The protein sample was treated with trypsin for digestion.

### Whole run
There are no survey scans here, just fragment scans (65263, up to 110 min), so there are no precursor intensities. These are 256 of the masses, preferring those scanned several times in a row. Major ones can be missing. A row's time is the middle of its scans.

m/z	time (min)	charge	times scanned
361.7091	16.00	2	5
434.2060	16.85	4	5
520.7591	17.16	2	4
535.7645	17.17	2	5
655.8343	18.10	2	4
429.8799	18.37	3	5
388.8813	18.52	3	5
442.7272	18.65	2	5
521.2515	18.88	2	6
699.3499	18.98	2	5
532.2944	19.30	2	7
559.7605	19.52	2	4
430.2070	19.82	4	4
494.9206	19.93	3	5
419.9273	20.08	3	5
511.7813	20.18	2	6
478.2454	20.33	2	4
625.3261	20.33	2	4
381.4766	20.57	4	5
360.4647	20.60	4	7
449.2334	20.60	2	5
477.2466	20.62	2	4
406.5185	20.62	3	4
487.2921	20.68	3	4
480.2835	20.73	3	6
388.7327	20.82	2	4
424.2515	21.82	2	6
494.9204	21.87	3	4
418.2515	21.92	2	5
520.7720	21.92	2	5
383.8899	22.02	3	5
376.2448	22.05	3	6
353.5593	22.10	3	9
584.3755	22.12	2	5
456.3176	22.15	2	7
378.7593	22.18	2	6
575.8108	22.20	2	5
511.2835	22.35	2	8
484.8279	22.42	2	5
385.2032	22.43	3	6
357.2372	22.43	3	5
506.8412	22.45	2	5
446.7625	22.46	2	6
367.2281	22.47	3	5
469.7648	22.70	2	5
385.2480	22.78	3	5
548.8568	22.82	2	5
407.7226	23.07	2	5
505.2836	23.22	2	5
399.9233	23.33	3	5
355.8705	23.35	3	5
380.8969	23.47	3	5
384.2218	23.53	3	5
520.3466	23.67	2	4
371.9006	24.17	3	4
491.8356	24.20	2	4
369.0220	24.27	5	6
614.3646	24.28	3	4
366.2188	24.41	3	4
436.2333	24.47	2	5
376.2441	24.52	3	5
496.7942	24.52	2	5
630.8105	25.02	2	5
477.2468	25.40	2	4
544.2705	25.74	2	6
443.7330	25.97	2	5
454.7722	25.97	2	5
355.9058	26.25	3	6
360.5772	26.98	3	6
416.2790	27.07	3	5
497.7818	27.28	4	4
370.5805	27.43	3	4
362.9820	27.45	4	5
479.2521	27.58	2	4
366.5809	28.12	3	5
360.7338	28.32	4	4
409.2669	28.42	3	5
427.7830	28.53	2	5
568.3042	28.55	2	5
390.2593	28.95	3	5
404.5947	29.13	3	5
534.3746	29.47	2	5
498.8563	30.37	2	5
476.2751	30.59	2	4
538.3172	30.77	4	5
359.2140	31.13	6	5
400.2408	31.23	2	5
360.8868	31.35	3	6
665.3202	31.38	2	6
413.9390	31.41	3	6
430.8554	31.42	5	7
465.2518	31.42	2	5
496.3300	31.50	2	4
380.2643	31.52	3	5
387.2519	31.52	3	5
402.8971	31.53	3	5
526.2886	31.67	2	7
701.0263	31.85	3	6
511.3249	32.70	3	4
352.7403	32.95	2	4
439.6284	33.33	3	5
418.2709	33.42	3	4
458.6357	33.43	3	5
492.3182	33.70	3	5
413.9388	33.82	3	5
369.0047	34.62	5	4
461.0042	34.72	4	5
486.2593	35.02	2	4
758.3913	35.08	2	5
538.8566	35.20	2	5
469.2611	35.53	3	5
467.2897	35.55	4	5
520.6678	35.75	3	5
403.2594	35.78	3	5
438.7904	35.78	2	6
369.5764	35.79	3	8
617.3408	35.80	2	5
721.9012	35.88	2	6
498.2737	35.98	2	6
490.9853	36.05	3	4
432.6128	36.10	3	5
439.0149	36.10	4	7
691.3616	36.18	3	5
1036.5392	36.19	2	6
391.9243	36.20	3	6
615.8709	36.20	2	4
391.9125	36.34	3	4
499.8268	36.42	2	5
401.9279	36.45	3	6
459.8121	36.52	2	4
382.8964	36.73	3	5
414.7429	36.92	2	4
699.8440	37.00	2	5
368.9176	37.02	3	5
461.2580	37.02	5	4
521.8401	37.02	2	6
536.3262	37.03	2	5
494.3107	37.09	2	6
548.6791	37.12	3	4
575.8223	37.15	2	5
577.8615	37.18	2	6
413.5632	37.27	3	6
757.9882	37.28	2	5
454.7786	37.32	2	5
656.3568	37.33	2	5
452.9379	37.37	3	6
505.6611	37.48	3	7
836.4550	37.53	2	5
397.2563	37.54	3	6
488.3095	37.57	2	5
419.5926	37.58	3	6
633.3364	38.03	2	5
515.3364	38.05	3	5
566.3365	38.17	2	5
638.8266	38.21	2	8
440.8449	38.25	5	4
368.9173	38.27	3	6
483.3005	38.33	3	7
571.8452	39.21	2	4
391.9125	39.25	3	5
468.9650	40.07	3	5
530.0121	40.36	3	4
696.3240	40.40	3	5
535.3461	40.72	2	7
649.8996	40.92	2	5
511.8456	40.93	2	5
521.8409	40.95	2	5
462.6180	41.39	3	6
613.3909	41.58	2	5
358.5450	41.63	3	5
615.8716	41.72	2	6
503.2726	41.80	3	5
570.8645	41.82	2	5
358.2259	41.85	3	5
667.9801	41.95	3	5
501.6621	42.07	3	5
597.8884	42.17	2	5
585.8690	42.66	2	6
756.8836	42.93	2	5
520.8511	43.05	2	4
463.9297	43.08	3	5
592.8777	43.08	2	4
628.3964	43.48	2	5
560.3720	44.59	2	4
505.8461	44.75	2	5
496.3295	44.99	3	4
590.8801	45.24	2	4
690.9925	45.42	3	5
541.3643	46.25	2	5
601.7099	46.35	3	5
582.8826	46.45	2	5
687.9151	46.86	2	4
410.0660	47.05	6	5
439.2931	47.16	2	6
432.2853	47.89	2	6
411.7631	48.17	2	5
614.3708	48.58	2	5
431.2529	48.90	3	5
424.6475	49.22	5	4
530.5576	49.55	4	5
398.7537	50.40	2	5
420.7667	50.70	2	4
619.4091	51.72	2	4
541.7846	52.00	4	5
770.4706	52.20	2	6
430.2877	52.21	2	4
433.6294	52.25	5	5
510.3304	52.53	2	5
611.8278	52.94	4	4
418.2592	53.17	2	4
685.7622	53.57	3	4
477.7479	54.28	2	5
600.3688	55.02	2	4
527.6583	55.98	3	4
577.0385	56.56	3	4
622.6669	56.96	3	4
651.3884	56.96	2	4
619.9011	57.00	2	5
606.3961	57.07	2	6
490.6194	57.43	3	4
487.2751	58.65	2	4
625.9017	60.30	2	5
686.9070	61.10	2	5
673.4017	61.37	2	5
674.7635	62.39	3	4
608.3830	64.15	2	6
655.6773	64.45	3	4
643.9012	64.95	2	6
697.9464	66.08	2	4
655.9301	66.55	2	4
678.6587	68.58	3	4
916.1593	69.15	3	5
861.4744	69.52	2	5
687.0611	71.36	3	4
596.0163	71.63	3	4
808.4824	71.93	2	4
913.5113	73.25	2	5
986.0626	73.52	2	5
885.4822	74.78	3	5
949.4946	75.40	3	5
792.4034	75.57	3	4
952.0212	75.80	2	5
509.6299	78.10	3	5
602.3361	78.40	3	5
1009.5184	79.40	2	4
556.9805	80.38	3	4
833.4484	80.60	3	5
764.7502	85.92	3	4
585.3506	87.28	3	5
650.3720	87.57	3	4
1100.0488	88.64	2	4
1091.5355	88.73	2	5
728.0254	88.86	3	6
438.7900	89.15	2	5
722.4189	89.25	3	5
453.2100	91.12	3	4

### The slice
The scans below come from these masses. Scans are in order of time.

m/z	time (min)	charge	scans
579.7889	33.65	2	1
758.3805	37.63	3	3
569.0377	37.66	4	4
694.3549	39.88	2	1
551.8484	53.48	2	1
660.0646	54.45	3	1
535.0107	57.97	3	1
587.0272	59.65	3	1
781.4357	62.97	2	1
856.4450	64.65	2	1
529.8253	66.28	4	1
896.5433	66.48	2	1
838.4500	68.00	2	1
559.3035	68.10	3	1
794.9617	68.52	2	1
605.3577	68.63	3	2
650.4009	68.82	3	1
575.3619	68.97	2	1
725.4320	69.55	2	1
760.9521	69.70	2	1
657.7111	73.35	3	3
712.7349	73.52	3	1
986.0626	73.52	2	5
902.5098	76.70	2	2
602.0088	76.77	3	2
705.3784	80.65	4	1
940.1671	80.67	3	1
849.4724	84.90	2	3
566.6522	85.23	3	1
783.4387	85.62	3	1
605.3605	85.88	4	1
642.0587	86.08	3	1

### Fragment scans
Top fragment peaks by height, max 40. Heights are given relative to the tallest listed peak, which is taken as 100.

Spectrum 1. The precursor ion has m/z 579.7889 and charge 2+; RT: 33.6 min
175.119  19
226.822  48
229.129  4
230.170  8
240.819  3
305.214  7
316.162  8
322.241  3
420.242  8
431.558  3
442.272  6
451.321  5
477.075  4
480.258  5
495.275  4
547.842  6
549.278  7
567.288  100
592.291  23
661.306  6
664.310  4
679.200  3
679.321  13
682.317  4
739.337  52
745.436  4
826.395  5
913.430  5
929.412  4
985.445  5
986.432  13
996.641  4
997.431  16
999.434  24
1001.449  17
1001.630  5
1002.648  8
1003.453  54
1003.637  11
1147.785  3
Putative peptide: (tmtpro)-DGN(deam)SFSAR (99%)
Peak identities: 175.119 = y1 | 480.258 = y4 | 567.288 = y5 | 682.317 = y6 | 739.337 = y7 | 420.242 = b1 | 592.291 = b3 | 679.321 = b4 | 826.395 = b5 | 913.430 = b6 | 229.129 = y2-NH3 | 316.162 = y3-NH3 | 549.278 = y5-H2O | 664.310 = y6-H2O | 661.306 = b4-H2O | 305.214 = whole tag

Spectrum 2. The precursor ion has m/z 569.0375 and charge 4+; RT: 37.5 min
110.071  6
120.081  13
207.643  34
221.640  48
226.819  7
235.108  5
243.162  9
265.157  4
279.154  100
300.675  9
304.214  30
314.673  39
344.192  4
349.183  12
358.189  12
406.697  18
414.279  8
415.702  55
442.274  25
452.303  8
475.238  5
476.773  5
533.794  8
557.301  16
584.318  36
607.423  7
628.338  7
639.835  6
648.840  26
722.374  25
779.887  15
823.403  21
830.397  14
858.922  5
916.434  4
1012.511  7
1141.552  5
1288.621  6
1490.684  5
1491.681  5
Putative peptide: (tmtpro)-HDASDFETNTEDK(tmtpro)R (99%)
Peak identities: 607.423 = y2 | 304.214 = y2(2+) | 476.773 = y5(2+) | 533.794 = y6(2+) | 584.318 = y7(2+) | 648.840 = y8(2+) | 722.374 = y9(2+) | 779.887 = y10(2+) | 823.403 = y11(2+) | 858.922 = y12(2+) | 916.434 = y13(2+) | 442.274 = b1 | 221.640 = b1(2+) | 557.301 = b2 | 279.154 = b2(2+) | 628.338 = b3 | 314.673 = b3(2+) | 358.189 = b4(2+) | 830.397 = b5 | 415.702 = b5(2+) | 639.835 = y8-H2O(2+) | 349.183 = b4-H2O(2+) | 406.697 = b5-H2O(2+) | 414.279 = a1 | 110.071 = immonium H | 120.081 = immonium F

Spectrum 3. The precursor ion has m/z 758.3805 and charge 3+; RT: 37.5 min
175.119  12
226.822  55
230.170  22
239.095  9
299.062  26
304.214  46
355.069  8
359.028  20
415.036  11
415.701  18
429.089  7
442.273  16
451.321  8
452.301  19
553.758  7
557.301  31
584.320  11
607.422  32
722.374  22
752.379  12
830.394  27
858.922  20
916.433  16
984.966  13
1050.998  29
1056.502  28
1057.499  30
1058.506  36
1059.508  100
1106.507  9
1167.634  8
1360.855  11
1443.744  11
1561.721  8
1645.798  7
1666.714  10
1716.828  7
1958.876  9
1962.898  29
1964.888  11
The same neutral mass as scan 2, at another charge and at about the same time. Shared peaks include that scan's b5, b5(2+), y2, y2(2+), y7(2+), y9(2+), y12(2+) and y13(2+).
Putative peptide: (tmtpro)-HDASDFETNTEDK(tmtpro)R (99%)
Peak identities: 175.119 = y1 | 607.422 = y2 | 304.214 = y2(2+) | 1167.634 = y7 | 584.320 = y7(2+) | 1443.744 = y9 | 722.374 = y9(2+) | 1645.798 = y11 | 1716.828 = y12 | 858.922 = y12(2+) | 916.433 = y13(2+) | 442.273 = b1 | 557.301 = b2 | 830.394 = b5 | 415.701 = b5(2+) | 1106.507 = b7 | 553.758 = b7(2+) | 1666.714 = b12 | 752.379 = prec-H2O(3+)

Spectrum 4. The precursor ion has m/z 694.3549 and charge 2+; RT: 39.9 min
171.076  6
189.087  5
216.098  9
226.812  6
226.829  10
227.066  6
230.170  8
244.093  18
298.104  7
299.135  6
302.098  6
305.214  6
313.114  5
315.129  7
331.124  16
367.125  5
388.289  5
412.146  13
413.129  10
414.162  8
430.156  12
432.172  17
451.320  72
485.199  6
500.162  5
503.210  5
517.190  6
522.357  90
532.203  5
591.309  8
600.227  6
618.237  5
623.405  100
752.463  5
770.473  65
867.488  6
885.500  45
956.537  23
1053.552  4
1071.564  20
Putative peptide: TSQDADFTAK(tmtpro) (99%)
Peak identities: 451.320 = y1 | 522.357 = y2 | 623.405 = y3 | 770.473 = y4 | 885.500 = y5 | 956.537 = y6 | 1071.564 = y7 | 189.087 = b2 | 432.172 = b4 | 503.210 = b5 | 618.237 = b6 | 752.463 = y4-H2O | 867.488 = y5-H2O | 1053.552 = y7-H2O | 591.309 = y8-H2O(2+) | 171.076 = b2-H2O | 299.135 = b3-H2O | 414.162 = b4-H2O | 485.199 = b5-H2O | 600.227 = b6-H2O | 216.098 = int SQ | 244.093 = int QD | 302.098 = int DAD | 313.114 = int SQD-H2O | 315.129 = int QDA | 331.124 = int SQD | 430.156 = int QDAD | 305.214 = whole tag

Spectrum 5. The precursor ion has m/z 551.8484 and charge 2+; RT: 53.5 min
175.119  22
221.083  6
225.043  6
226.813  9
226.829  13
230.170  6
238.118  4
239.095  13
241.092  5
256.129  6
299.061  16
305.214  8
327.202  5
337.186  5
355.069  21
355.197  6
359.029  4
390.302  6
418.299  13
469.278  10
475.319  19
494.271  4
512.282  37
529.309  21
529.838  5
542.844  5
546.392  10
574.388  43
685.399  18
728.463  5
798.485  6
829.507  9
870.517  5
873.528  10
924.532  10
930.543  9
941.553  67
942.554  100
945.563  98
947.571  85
Putative peptide: (tmtpro)-LGVPGTVR (99%)
Peak identities: 175.119 = y1 | 529.309 = y5 | 685.399 = y7 | 418.299 = b1 | 475.319 = b2 | 574.388 = b3 | 728.463 = b5 | 829.507 = b6 | 512.282 = y5-NH3 | 390.302 = a1 | 546.392 = a3 | 542.844 = prec-H2O(2+) | 238.118 = int PGT-H2O | 256.129 = int PGT | 355.197 = int VPGT | 305.214 = whole tag

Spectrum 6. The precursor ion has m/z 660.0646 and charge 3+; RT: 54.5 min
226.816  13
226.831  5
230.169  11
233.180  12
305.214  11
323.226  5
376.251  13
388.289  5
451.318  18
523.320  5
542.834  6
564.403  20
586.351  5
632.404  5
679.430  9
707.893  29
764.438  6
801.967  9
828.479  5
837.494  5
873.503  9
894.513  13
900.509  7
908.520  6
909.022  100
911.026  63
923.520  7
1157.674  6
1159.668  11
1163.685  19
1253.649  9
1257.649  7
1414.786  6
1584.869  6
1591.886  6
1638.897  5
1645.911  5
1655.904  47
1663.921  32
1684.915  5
Putative peptide: (tmtpro)-AFK(tmtpro)ESQDLK(tmtpro) (99%)
Peak identities: 451.318 = y1 | 564.403 = y2 | 679.430 = y3 | 894.513 = y5 | 801.967 = y8(2+) | 376.251 = b1 | 523.320 = b2 | 542.834 = b4(2+) | 586.351 = b5(2+) | 1414.786 = b7 | 707.893 = b7(2+) | 764.438 = b8(2+) | 305.214 = whole tag

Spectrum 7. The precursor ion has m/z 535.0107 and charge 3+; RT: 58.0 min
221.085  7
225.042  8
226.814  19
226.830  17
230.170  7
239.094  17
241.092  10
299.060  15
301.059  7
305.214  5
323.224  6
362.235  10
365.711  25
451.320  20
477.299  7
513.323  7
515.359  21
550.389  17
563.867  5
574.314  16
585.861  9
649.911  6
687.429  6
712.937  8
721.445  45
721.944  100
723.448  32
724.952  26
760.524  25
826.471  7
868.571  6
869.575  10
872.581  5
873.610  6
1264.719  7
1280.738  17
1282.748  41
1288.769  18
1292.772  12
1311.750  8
Putative peptide: (tmtpro)-GPN(deam)RIPIVK(tmtpro) (99%)
Peak identities: 451.320 = y1 | 550.389 = y2 | 760.524 = y4 | 873.610 = y5 | 515.359 = y6(2+) | 362.235 = b1 | 574.314 = b3 | 365.711 = b4(2+) | 826.471 = b5-NH3 | 305.214 = whole tag

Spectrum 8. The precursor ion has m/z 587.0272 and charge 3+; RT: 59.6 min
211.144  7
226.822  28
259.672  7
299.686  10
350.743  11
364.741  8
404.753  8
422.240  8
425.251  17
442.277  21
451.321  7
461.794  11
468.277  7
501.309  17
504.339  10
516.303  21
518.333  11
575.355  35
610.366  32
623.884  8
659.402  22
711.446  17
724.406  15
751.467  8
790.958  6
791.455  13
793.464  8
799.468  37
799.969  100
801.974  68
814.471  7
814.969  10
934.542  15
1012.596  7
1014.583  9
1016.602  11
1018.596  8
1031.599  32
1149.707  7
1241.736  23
Putative peptide: (tmtpro)-GRPLPPLNPAPLGR (99%)
Peak identities: 442.277 = y4 | 610.366 = y6 | 724.406 = y7 | 934.542 = y9 | 1031.599 = y10 | 516.303 = y10(2+) | 1241.736 = y12 | 518.333 = b2 | 259.672 = b2(2+) | 364.741 = b4(2+) | 461.794 = b6(2+) | 1149.707 = b8 | 575.355 = b8(2+) | 623.884 = b9(2+) | 659.402 = b10(2+) | 425.251 = y4-NH3 | 501.309 = b2-NH3 | 299.686 = b3-NH3(2+) | 711.446 = b4-NH3 | 404.753 = b5-NH3(2+) | 211.144 = int PL | 422.240 = int PPLN

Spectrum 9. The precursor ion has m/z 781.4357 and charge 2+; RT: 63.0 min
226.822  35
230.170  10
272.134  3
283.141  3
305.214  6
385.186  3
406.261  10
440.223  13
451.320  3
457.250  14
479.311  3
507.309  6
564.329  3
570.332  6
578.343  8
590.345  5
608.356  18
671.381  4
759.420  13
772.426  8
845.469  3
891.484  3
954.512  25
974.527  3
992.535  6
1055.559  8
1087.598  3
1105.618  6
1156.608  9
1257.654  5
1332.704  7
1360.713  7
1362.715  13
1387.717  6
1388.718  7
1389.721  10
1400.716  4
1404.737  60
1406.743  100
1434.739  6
Putative peptide: (tmtpro)-TTTPWTLPANR (99%)
Peak identities: 457.250 = y4 | 570.332 = y5 | 671.381 = y6 | 954.512 = y8 | 1055.559 = y9 | 1156.608 = y10 | 406.261 = b1 | 507.309 = b2 | 608.356 = b3 | 891.484 = b5 | 992.535 = b6 | 1105.618 = b7 | 272.134 = y2-NH3 | 440.223 = y4-NH3 | 590.345 = b3-H2O | 974.527 = b6-H2O | 1087.598 = b7-H2O | 479.311 = a2 | 772.426 = prec-H2O(2+) | 283.141 = int PAN | 385.186 = int TPW | 305.214 = whole tag

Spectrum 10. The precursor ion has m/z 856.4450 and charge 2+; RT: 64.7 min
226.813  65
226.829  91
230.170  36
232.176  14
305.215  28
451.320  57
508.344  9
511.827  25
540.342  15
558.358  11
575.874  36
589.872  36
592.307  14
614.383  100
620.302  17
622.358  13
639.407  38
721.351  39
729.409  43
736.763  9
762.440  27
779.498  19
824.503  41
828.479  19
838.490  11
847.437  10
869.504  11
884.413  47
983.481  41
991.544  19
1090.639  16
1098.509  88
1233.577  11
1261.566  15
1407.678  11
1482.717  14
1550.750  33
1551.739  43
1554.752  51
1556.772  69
Putative peptide: unknown

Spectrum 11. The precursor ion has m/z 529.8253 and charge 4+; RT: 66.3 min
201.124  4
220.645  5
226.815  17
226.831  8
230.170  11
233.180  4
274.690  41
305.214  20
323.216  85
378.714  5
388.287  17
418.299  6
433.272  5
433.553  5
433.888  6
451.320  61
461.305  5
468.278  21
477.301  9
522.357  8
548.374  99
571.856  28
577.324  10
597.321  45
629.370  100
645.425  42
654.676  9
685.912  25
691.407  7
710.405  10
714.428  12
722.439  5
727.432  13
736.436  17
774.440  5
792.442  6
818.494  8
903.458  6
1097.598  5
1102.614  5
Putative peptide: (tmtpro)-YEIK(tmtpro)DLTPPK(tmtpro) (99%)
Peak identities: 451.320 = y1 | 548.374 = y2 | 274.690 = y2(2+) | 645.425 = y3 | 323.216 = y3(2+) | 468.278 = b1 | 597.321 = b2 | 710.405 = b3 | 571.856 = b4(2+) | 629.370 = b5(2+) | 685.912 = b6(2+) | 736.436 = b7(2+) | 727.432 = b7-H2O(2+) | 305.214 = whole tag

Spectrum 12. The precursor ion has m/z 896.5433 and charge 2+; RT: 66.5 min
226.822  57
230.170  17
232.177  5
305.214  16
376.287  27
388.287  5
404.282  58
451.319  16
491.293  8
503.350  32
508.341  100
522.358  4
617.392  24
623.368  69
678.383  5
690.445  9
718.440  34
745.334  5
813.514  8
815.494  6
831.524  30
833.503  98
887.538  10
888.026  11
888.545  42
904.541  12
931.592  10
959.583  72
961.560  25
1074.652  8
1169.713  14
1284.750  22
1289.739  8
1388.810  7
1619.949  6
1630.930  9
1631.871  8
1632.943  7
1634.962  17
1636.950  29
Putative peptide: (tmtpro)-VVNTLGAPIDGK(tmtpro) (99%)
Peak identities: 451.319 = y1 | 508.341 = y2 | 623.368 = y3 | 833.503 = y5 | 904.541 = y6 | 961.560 = y7 | 1074.652 = y8 | 1289.739 = y10 | 1388.810 = y11 | 404.282 = b1 | 503.350 = b2 | 617.392 = b3 | 718.440 = b4 | 831.524 = b5 | 888.545 = b6 | 959.583 = b7 | 1169.713 = b9 | 1284.750 = b10 | 815.494 = y5-H2O | 813.514 = b5-H2O | 376.287 = a1 | 690.445 = a4 | 931.592 = a7 | 887.538 = prec-H2O(2+) | 888.026 = prec-NH3(2+) | 305.214 = whole tag

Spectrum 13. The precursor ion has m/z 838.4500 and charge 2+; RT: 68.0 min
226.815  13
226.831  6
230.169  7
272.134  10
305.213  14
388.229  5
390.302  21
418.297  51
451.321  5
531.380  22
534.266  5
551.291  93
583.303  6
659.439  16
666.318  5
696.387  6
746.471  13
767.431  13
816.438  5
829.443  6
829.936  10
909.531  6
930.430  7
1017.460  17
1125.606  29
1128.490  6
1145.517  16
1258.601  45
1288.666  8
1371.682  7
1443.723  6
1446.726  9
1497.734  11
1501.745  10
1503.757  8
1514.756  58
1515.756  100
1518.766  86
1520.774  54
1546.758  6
Putative peptide: (tmtpro)-IIQSYTDYVNR (99%)
Peak identities: 388.229 = y3 | 551.291 = y4 | 666.318 = y5 | 930.430 = y7 | 1017.460 = y8 | 1145.517 = y9 | 1258.601 = y10 | 418.297 = b1 | 531.380 = b2 | 659.439 = b3 | 746.471 = b4 | 909.531 = b5 | 1125.606 = b7 | 1288.666 = b8 | 272.134 = y2-NH3 | 534.266 = y4-NH3 | 1128.490 = y9-NH3 | 390.302 = a1 | 829.443 = prec-H2O(2+) | 829.936 = prec-NH3(2+) | 305.213 = whole tag

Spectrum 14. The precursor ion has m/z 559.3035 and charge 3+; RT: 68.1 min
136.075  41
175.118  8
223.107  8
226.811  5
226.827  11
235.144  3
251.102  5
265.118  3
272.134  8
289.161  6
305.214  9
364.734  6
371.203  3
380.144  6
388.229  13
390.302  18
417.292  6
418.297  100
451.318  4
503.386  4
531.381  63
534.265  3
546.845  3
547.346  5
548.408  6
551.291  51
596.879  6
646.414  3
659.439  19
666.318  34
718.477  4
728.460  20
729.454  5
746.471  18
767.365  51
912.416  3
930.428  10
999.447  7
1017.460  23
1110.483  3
The same neutral mass as scan 13, at another charge and at about the same time. Shared peaks include scan 13's b2, b3, b4, y3, y4, y5, y7 and y8.
Putative peptide: (tmtpro)-IIQSYTDYVNR (99%)
Peak identities: 175.118 = y1 | 289.161 = y2 | 388.229 = y3 | 551.291 = y4 | 666.318 = y5 | 767.365 = y6 | 930.428 = y7 | 1017.460 = y8 | 418.297 = b1 | 531.381 = b2 | 659.439 = b3 | 746.471 = b4 | 272.134 = y2-NH3 | 371.203 = y3-NH3 | 534.265 = y4-NH3 | 912.416 = y7-H2O | 999.447 = y8-H2O | 728.460 = b4-H2O | 390.302 = a1 | 503.386 = a2 | 718.477 = a4 | 223.107 = int SY-CO | 251.102 = int SY | 265.118 = int YT | 380.144 = int YTD | 136.075 = immonium Y | 305.214 = whole tag

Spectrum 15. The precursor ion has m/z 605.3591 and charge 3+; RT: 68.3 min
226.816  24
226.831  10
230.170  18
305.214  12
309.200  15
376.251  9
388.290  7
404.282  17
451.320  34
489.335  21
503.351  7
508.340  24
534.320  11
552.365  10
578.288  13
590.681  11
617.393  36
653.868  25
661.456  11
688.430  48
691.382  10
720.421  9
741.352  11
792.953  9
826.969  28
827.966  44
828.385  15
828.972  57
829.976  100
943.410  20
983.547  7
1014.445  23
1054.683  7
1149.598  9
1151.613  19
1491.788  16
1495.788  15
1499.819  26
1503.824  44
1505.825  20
Putative peptide: (tmtpro)-VVNTLGAPIDGK(tmtpro) plus a sodium ion in place of a proton (+21.982 Da), site not determined (40%)
Peak identities: 451.320 = y1 | 508.340 = y2 | 983.547 = y7 | 404.282 = b1 | 503.351 = b2 | 617.393 = b3 | 305.214 = whole tag

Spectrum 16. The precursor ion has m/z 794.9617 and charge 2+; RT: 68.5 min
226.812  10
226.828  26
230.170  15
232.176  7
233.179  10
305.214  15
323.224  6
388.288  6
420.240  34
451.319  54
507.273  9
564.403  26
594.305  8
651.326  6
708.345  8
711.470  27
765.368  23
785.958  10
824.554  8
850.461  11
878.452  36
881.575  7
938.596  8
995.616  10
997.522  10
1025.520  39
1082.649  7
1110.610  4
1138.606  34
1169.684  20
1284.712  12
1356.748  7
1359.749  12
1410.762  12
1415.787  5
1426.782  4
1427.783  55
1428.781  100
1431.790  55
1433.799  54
Putative peptide: (tmtpro)-DSSGGGLFLK(tmtpro) (99%)
Peak identities: 451.319 = y1 | 564.403 = y2 | 711.470 = y3 | 824.554 = y4 | 881.575 = y5 | 938.596 = y6 | 995.616 = y7 | 1082.649 = y8 | 1169.684 = y9 | 420.240 = b1 | 507.273 = b2 | 594.305 = b3 | 651.326 = b4 | 708.345 = b5 | 765.368 = b6 | 878.452 = b7 | 1025.520 = b8 | 1138.606 = b9 | 850.461 = a7 | 997.522 = a8 | 1110.610 = a9 | 785.958 = prec-H2O(2+) | 305.214 = whole tag

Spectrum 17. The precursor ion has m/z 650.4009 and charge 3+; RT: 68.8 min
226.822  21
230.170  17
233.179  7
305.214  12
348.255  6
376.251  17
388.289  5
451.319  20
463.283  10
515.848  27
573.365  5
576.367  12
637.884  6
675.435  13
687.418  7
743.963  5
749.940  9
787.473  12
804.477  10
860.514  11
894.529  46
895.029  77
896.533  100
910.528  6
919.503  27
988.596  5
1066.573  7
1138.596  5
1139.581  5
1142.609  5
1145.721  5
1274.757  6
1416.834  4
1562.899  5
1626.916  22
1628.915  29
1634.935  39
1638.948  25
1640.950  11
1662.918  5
Putative peptide: (tmtpro)-ASLVEDFK(tmtpro)K(tmtpro) (99%)
Peak identities: 451.319 = y1 | 515.848 = y3(2+) | 1145.721 = y4 | 573.365 = y4(2+) | 1274.757 = y5 | 637.884 = y5(2+) | 687.418 = y6(2+) | 743.963 = y7(2+) | 787.473 = y8(2+) | 376.251 = b1 | 463.283 = b2 | 576.367 = b3 | 675.435 = b4 | 804.477 = b5 | 919.503 = b6 | 1066.573 = b7 | 749.940 = b8(2+) | 348.255 = a1 | 305.214 = whole tag

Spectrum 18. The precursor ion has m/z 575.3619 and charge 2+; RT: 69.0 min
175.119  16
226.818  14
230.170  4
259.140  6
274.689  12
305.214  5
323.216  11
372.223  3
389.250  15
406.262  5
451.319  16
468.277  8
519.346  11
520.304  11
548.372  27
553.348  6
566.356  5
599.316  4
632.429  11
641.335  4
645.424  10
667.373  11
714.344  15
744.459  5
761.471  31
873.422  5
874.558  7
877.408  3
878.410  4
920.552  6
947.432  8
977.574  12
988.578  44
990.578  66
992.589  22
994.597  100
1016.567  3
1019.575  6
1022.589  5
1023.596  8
Putative peptide: (tmtpro)-TLLELTR (80%)
Peak identities: 175.119 = y1 | 389.250 = y3 | 744.459 = y6 | 406.262 = b1 | 519.346 = b2 | 632.429 = b3 | 761.471 = b4 | 874.558 = b5 | 259.140 = y2-NH3 | 372.223 = y3-NH3 | 566.356 = prec-H2O(2+) | 305.214 = whole tag

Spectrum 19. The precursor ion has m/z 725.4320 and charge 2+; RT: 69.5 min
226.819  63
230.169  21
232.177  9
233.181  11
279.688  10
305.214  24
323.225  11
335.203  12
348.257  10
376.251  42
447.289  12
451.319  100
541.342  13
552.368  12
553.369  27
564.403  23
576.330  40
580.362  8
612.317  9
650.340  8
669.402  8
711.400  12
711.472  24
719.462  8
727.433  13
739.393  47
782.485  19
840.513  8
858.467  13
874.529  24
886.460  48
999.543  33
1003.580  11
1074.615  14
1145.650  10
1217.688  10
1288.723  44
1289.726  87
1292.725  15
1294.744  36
Putative peptide: (tmtpro)-AAEYFIK(tmtpro) (99%)
Peak identities: 451.319 = y1 | 564.403 = y2 | 711.472 = y3 | 874.529 = y4 | 1003.580 = y5 | 1074.615 = y6 | 376.251 = b1 | 447.289 = b2 | 576.330 = b3 | 739.393 = b4 | 886.460 = b5 | 999.543 = b6 | 348.257 = a1 | 711.400 = a4 | 858.467 = a5 | 305.214 = whole tag

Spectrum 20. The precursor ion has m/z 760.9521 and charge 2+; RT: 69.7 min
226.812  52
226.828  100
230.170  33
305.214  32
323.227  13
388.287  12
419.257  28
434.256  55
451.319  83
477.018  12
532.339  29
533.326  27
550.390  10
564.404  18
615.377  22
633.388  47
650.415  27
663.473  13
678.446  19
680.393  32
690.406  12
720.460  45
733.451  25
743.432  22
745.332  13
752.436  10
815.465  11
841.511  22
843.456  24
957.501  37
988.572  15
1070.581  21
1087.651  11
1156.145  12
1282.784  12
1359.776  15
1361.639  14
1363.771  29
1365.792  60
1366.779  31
Putative peptide: (tmtpro)-EVFYNIK(tmtpro) (99%)
Peak identities: 451.319 = y1 | 564.404 = y2 | 678.446 = y3 | 841.511 = y4 | 988.572 = y5 | 1087.651 = y6 | 434.256 = b1 | 533.326 = b2 | 680.393 = b3 | 843.456 = b4 | 957.501 = b5 | 1070.581 = b6 | 815.465 = a4 | 752.436 = prec-NH3(2+) | 305.214 = whole tag

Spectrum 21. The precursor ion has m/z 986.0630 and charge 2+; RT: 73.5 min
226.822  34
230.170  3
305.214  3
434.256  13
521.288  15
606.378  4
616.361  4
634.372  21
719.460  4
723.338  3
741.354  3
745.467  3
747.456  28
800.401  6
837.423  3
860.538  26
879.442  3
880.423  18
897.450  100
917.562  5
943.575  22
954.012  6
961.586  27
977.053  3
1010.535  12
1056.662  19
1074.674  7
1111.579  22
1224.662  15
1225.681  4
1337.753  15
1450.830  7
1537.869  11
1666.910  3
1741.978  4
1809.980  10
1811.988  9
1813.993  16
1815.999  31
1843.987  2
Putative peptide: (tmtpro)-ESILLTIPPGSQAGQR (99%)
Peak identities: 800.401 = y8 | 897.450 = y9 | 1010.535 = y10 | 1111.579 = y11 | 1224.662 = y12 | 1337.753 = y13 | 1450.830 = y14 | 1537.869 = y15 | 434.256 = b1 | 521.288 = b2 | 634.372 = b3 | 747.456 = b4 | 860.538 = b5 | 961.586 = b6 | 1074.674 = b7 | 879.442 = y9-H2O | 880.423 = y9-NH3 | 616.361 = b3-H2O | 943.575 = b6-H2O | 1056.662 = b7-H2O | 606.378 = a3 | 719.460 = a4 | 977.053 = prec-H2O(2+) | 305.214 = whole tag

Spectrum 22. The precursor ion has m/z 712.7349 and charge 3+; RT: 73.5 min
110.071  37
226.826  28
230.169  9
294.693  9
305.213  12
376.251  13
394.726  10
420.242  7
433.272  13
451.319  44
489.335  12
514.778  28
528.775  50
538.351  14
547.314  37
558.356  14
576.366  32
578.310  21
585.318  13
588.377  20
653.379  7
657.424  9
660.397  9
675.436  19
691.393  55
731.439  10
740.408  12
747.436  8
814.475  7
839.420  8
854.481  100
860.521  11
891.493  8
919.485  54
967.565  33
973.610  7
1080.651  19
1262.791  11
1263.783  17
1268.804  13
Putative peptide: (tmtpro)-SGEIPMHLLPGQAVNLR (90%)
Peak identities: 854.481 = y8 | 967.565 = y9 | 1080.651 = y10 | 578.310 = b3 | 691.393 = b4 | 919.485 = b6 | 528.775 = b7(2+) | 585.318 = b8(2+) | 740.408 = y7-NH3 | 891.493 = a6 | 110.071 = immonium H | 305.213 = whole tag

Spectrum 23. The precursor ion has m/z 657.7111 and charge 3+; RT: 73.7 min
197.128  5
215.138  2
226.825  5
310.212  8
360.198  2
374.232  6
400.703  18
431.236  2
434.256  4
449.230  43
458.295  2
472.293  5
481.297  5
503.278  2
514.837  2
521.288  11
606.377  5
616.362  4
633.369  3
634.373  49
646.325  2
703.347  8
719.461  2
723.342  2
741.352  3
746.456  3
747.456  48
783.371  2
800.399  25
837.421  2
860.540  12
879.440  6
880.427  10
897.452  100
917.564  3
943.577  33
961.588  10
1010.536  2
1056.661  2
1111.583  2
The same neutral mass as scan 21, in a different charge state and at about the same time. The peaks in common include that scan's b3, b4, b5, b6, y8, y9, y10 and y11.
Putative peptide: (tmtpro)-ESILLTIPPGSQAGQR (99%)
Peak identities: 360.198 = y3 | 431.236 = y4 | 646.325 = y6 | 703.347 = y7 | 800.399 = y8 | 400.703 = y8(2+) | 897.452 = y9 | 449.230 = y9(2+) | 1010.536 = y10 | 1111.583 = y11 | 434.256 = b1 | 521.288 = b2 | 634.373 = b3 | 747.456 = b4 | 860.540 = b5 | 961.588 = b6 | 783.371 = y8-NH3 | 879.440 = y9-H2O | 880.427 = y9-NH3 | 503.278 = b2-H2O | 616.362 = b3-H2O | 943.577 = b6-H2O | 1056.661 = b7-H2O | 606.377 = a3 | 719.461 = a4 | 197.128 = int LT-H2O | 215.138 = int LT

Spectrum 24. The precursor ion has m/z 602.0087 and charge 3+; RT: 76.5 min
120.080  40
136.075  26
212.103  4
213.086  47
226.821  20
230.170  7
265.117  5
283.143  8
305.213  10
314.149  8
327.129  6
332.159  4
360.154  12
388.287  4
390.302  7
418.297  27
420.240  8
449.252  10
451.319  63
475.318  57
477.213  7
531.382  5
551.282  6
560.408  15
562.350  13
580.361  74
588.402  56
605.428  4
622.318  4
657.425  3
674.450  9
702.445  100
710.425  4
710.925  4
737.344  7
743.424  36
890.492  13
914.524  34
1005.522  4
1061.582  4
Putative peptide: (tmtpro)-LGINPDFYEK(tmtpro) (99%)
Peak identities: 451.319 = y1 | 580.361 = y2 | 743.424 = y3 | 890.492 = y4 | 1005.522 = y5 | 418.297 = b1 | 475.318 = b2 | 588.402 = b3 | 702.445 = b4 | 914.524 = b6 | 562.350 = y2-H2O | 390.302 = a1 | 560.408 = a3 | 674.450 = a4 | 212.103 = int NP | 213.086 = int PD | 327.129 = int NPD | 360.154 = int PDF | 120.080 = immonium F | 136.075 = immonium Y | 305.213 = whole tag

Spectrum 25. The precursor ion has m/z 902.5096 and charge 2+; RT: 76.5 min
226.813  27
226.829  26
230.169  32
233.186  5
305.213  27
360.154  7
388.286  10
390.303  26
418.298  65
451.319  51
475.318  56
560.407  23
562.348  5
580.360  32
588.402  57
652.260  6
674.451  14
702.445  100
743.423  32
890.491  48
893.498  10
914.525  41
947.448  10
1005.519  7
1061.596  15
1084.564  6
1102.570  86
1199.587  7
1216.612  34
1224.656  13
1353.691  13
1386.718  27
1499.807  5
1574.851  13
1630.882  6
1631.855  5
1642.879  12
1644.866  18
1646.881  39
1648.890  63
Same neutral mass as scan 24, at another charge and at about the same time. Shared peaks include that scan's b3, b4, b6, y1, y2, y3, y4 and y5.
Putative peptide: (tmtpro)-LGINPDFYEK(tmtpro) (99%)
Peak identities: 451.319 = y1 | 580.360 = y2 | 743.423 = y3 | 890.491 = y4 | 1005.519 = y5 | 1102.570 = y6 | 1216.612 = y7 | 1386.718 = y9 | 418.298 = b1 | 475.318 = b2 | 588.402 = b3 | 702.445 = b4 | 914.525 = b6 | 1061.596 = b7 | 1224.656 = b8 | 1353.691 = b9 | 562.348 = y2-H2O | 1084.564 = y6-H2O | 1199.587 = y7-NH3 | 390.303 = a1 | 560.407 = a3 | 674.451 = a4 | 893.498 = prec-H2O(2+) | 360.154 = int PDF | 652.260 = int PDFYE | 305.213 = whole tag

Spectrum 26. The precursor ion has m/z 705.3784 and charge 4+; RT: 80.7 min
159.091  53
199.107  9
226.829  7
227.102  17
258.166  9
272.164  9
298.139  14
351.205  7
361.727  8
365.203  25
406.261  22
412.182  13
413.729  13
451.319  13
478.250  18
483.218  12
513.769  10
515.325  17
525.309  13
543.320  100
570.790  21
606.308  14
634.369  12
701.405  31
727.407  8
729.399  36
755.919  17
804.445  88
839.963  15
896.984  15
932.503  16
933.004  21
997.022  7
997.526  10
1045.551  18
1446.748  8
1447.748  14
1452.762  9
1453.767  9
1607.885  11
Putative peptide: (tmtpro)-THWPEANAPGWFVALDRDK(tmtpro) (99%)
Peak identities: 451.319 = y1 | 361.727 = y3(2+) | 634.369 = y8(2+) | 727.407 = y9(2+) | 755.919 = y10(2+) | 1607.885 = y11 | 804.445 = y11(2+) | 839.963 = y12(2+) | 896.984 = y13(2+) | 932.503 = y14(2+) | 997.022 = y15(2+) | 1045.551 = y16(2+) | 406.261 = b1 | 543.320 = b2 | 272.164 = b2(2+) | 729.399 = b3 | 365.203 = b3(2+) | 413.729 = b4(2+) | 478.250 = b5(2+) | 513.769 = b6(2+) | 570.790 = b7(2+) | 606.308 = b8(2+) | 525.309 = b2-H2O | 515.325 = a2 | 701.405 = a3 | 199.107 = int PE-CO | 227.102 = int PE | 298.139 = int PEA | 412.182 = int PEAN | 483.218 = int PEANA | 159.091 = immonium W | 933.004 = y14(2+) isotope | 997.526 = y15(2+) isotope

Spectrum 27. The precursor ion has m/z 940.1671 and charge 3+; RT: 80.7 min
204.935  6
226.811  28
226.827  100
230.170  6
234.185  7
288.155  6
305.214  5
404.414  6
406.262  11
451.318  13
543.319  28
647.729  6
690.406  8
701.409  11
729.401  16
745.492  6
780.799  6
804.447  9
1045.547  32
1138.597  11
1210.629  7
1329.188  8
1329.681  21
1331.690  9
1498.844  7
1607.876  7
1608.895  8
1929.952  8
Same neutral mass as scan 26, in a different charge state and at about the same time. Recurring here: scan 26's b1, b2, b3, y1, y11, y11(2+) and y16(2+).
Putative peptide: (tmtpro)-THWPEANAPGWFVALDRDK(tmtpro) (90%)
Peak identities: 451.318 = y1 | 1607.876 = y11 | 804.447 = y11(2+) | 1045.547 = y16(2+) | 1138.597 = y17(2+) | 406.262 = b1 | 543.319 = b2 | 729.401 = b3 | 701.409 = a3 | 305.214 = whole tag

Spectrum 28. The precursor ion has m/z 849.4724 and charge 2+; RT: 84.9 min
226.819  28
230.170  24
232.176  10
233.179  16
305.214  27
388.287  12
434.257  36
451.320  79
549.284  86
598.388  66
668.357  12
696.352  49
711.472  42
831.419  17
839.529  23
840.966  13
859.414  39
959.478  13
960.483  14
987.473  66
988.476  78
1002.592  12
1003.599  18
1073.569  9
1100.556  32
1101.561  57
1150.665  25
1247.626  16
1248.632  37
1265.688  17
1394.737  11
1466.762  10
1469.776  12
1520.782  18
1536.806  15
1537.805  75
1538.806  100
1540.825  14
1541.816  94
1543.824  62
Putative peptide: (tmtpro)-EDFYQLFK(tmtpro) (99%)
Peak identities: 451.320 = y1 | 598.388 = y2 | 711.472 = y3 | 839.529 = y4 | 1002.592 = y5 | 434.257 = b1 | 549.284 = b2 | 696.352 = b3 | 859.414 = b4 | 987.473 = b5 | 1100.556 = b6 | 1247.626 = b7 | 668.357 = a3 | 831.419 = a4 | 959.478 = a5 | 840.966 = prec-NH3(2+) | 305.214 = whole tag | 960.483 = a5 isotope | 988.476 = b5 isotope

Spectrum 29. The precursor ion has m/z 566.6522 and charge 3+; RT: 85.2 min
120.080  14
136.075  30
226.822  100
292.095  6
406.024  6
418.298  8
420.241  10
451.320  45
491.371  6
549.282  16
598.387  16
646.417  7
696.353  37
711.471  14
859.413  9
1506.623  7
The same neutral mass as scan 28, at another charge and at about the same time. Recurring here: scan 28's b2, b3, b4, y1, y2 and y3.
Putative peptide: (tmtpro)-EDFYQLFK(tmtpro) (98%)
Peak identities: 451.320 = y1 | 598.387 = y2 | 711.471 = y3 | 549.282 = b2 | 696.353 = b3 | 859.413 = b4 | 120.080 = immonium F | 136.075 = immonium Y

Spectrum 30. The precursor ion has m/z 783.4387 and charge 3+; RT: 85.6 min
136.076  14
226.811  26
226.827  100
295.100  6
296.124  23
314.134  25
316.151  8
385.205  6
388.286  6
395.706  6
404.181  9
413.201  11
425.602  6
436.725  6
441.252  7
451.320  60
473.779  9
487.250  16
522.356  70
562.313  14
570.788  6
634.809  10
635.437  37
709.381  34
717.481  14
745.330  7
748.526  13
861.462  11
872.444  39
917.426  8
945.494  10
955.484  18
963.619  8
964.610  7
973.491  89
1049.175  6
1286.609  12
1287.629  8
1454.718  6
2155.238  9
Putative peptide: (tmtpro)-AGEFYTPSEVSQLLAK(tmtpro) (99%)
Peak identities: 451.320 = y1 | 522.356 = y2 | 635.437 = y3 | 748.526 = y4 | 963.619 = y6 | 562.313 = b3 | 709.381 = b4 | 872.444 = b5 | 973.491 = b6 | 1286.609 = b9 | 955.484 = b6-H2O | 1454.718 = b11-H2O | 945.494 = a6 | 296.124 = int PSE-H2O | 314.134 = int PSE | 316.151 = int SEV | 413.201 = int PSEV | 136.076 = immonium Y

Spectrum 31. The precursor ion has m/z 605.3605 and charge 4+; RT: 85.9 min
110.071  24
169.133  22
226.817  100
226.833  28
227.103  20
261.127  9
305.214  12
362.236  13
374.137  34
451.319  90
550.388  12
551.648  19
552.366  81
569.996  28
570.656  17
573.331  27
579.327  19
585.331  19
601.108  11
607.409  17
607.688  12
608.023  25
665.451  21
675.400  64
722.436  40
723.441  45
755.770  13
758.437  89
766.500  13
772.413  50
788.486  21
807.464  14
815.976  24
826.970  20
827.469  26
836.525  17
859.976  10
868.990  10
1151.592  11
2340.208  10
Putative peptide: (tmtpro)-GLEAIITDRIEHTLTK(tmtpro) (99%)
Peak identities: 451.319 = y1 | 552.366 = y2 | 665.451 = y3 | 766.500 = y4 | 815.976 = y11(2+) | 362.236 = b1 | 675.400 = b4 | 788.486 = b5 | 758.437 = b11(2+) | 826.970 = b12(2+) | 551.648 = b12(3+) | 585.331 = b13(3+) | 807.464 = y11-NH3(2+) | 601.108 = prec-NH3(4+) | 110.071 = immonium H | 305.214 = whole tag | 827.469 = b12(2+) isotope

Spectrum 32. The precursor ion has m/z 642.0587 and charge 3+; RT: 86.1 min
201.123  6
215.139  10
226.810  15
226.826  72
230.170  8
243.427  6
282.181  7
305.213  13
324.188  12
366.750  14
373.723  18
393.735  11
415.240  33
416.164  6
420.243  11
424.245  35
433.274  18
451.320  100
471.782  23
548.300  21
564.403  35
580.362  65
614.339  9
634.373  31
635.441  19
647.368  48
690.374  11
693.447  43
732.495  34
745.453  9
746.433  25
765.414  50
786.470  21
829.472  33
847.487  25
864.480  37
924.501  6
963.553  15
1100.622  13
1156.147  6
Putative peptide: (tmtpro)-N(deam)QVVTLASIIEK(tmtpro) (95%)
Peak identities: 451.320 = y1 | 580.362 = y2 | 693.447 = y3 | 420.243 = b1 | 548.300 = b2 | 647.368 = b3 | 746.433 = b4 | 847.487 = b5 | 829.472 = b5-H2O | 1100.622 = b8-H2O | 305.213 = whole tag

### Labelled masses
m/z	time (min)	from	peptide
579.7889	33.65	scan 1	(tmtpro)-DGN(deam)SFSAR
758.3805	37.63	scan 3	(tmtpro)-HDASDFETNTEDK(tmtpro)R
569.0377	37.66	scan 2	(tmtpro)-HDASDFETNTEDK(tmtpro)R
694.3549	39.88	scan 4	TSQDADFTAK(tmtpro)
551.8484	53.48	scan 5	(tmtpro)-LGVPGTVR
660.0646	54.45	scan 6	(tmtpro)-AFK(tmtpro)ESQDLK(tmtpro)
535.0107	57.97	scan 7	(tmtpro)-GPN(deam)RIPIVK(tmtpro)
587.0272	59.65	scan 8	(tmtpro)-GRPLPPLNPAPLGR
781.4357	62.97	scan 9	(tmtpro)-TTTPWTLPANR
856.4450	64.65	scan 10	unlabelled
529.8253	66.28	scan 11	(tmtpro)-YEIK(tmtpro)DLTPPK(tmtpro)
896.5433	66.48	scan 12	(tmtpro)-VVNTLGAPIDGK(tmtpro)
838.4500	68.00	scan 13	(tmtpro)-IIQSYTDYVNR
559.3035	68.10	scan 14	(tmtpro)-IIQSYTDYVNR
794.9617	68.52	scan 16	(tmtpro)-DSSGGGLFLK(tmtpro)
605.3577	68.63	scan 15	(tmtpro)-VVNTLGAPIDGK(tmtpro) with a sodium ion in place of a proton (+21.982 Da) (unlocalised) (only a guess)
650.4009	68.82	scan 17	(tmtpro)-ASLVEDFK(tmtpro)K(tmtpro)
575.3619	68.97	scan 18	(tmtpro)-TLLELTR (uncertain)
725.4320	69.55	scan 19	(tmtpro)-AAEYFIK(tmtpro)
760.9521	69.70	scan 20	(tmtpro)-EVFYNIK(tmtpro)
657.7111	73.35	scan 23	(tmtpro)-ESILLTIPPGSQAGQR
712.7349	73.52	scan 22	(tmtpro)-SGEIPMHLLPGQAVNLR
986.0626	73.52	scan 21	(tmtpro)-ESILLTIPPGSQAGQR
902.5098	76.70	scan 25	(tmtpro)-LGINPDFYEK(tmtpro)
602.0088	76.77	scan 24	(tmtpro)-LGINPDFYEK(tmtpro)
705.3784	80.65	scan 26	(tmtpro)-THWPEANAPGWFVALDRDK(tmtpro)
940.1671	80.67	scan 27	(tmtpro)-THWPEANAPGWFVALDRDK(tmtpro)
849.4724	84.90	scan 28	(tmtpro)-EDFYQLFK(tmtpro)
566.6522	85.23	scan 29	(tmtpro)-EDFYQLFK(tmtpro)
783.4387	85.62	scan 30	(tmtpro)-AGEFYTPSEVSQLLAK(tmtpro)
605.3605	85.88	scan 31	(tmtpro)-GLEAIITDRIEHTLTK(tmtpro)
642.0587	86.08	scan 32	(tmtpro)-N(deam)QVVTLASIIEK(tmtpro)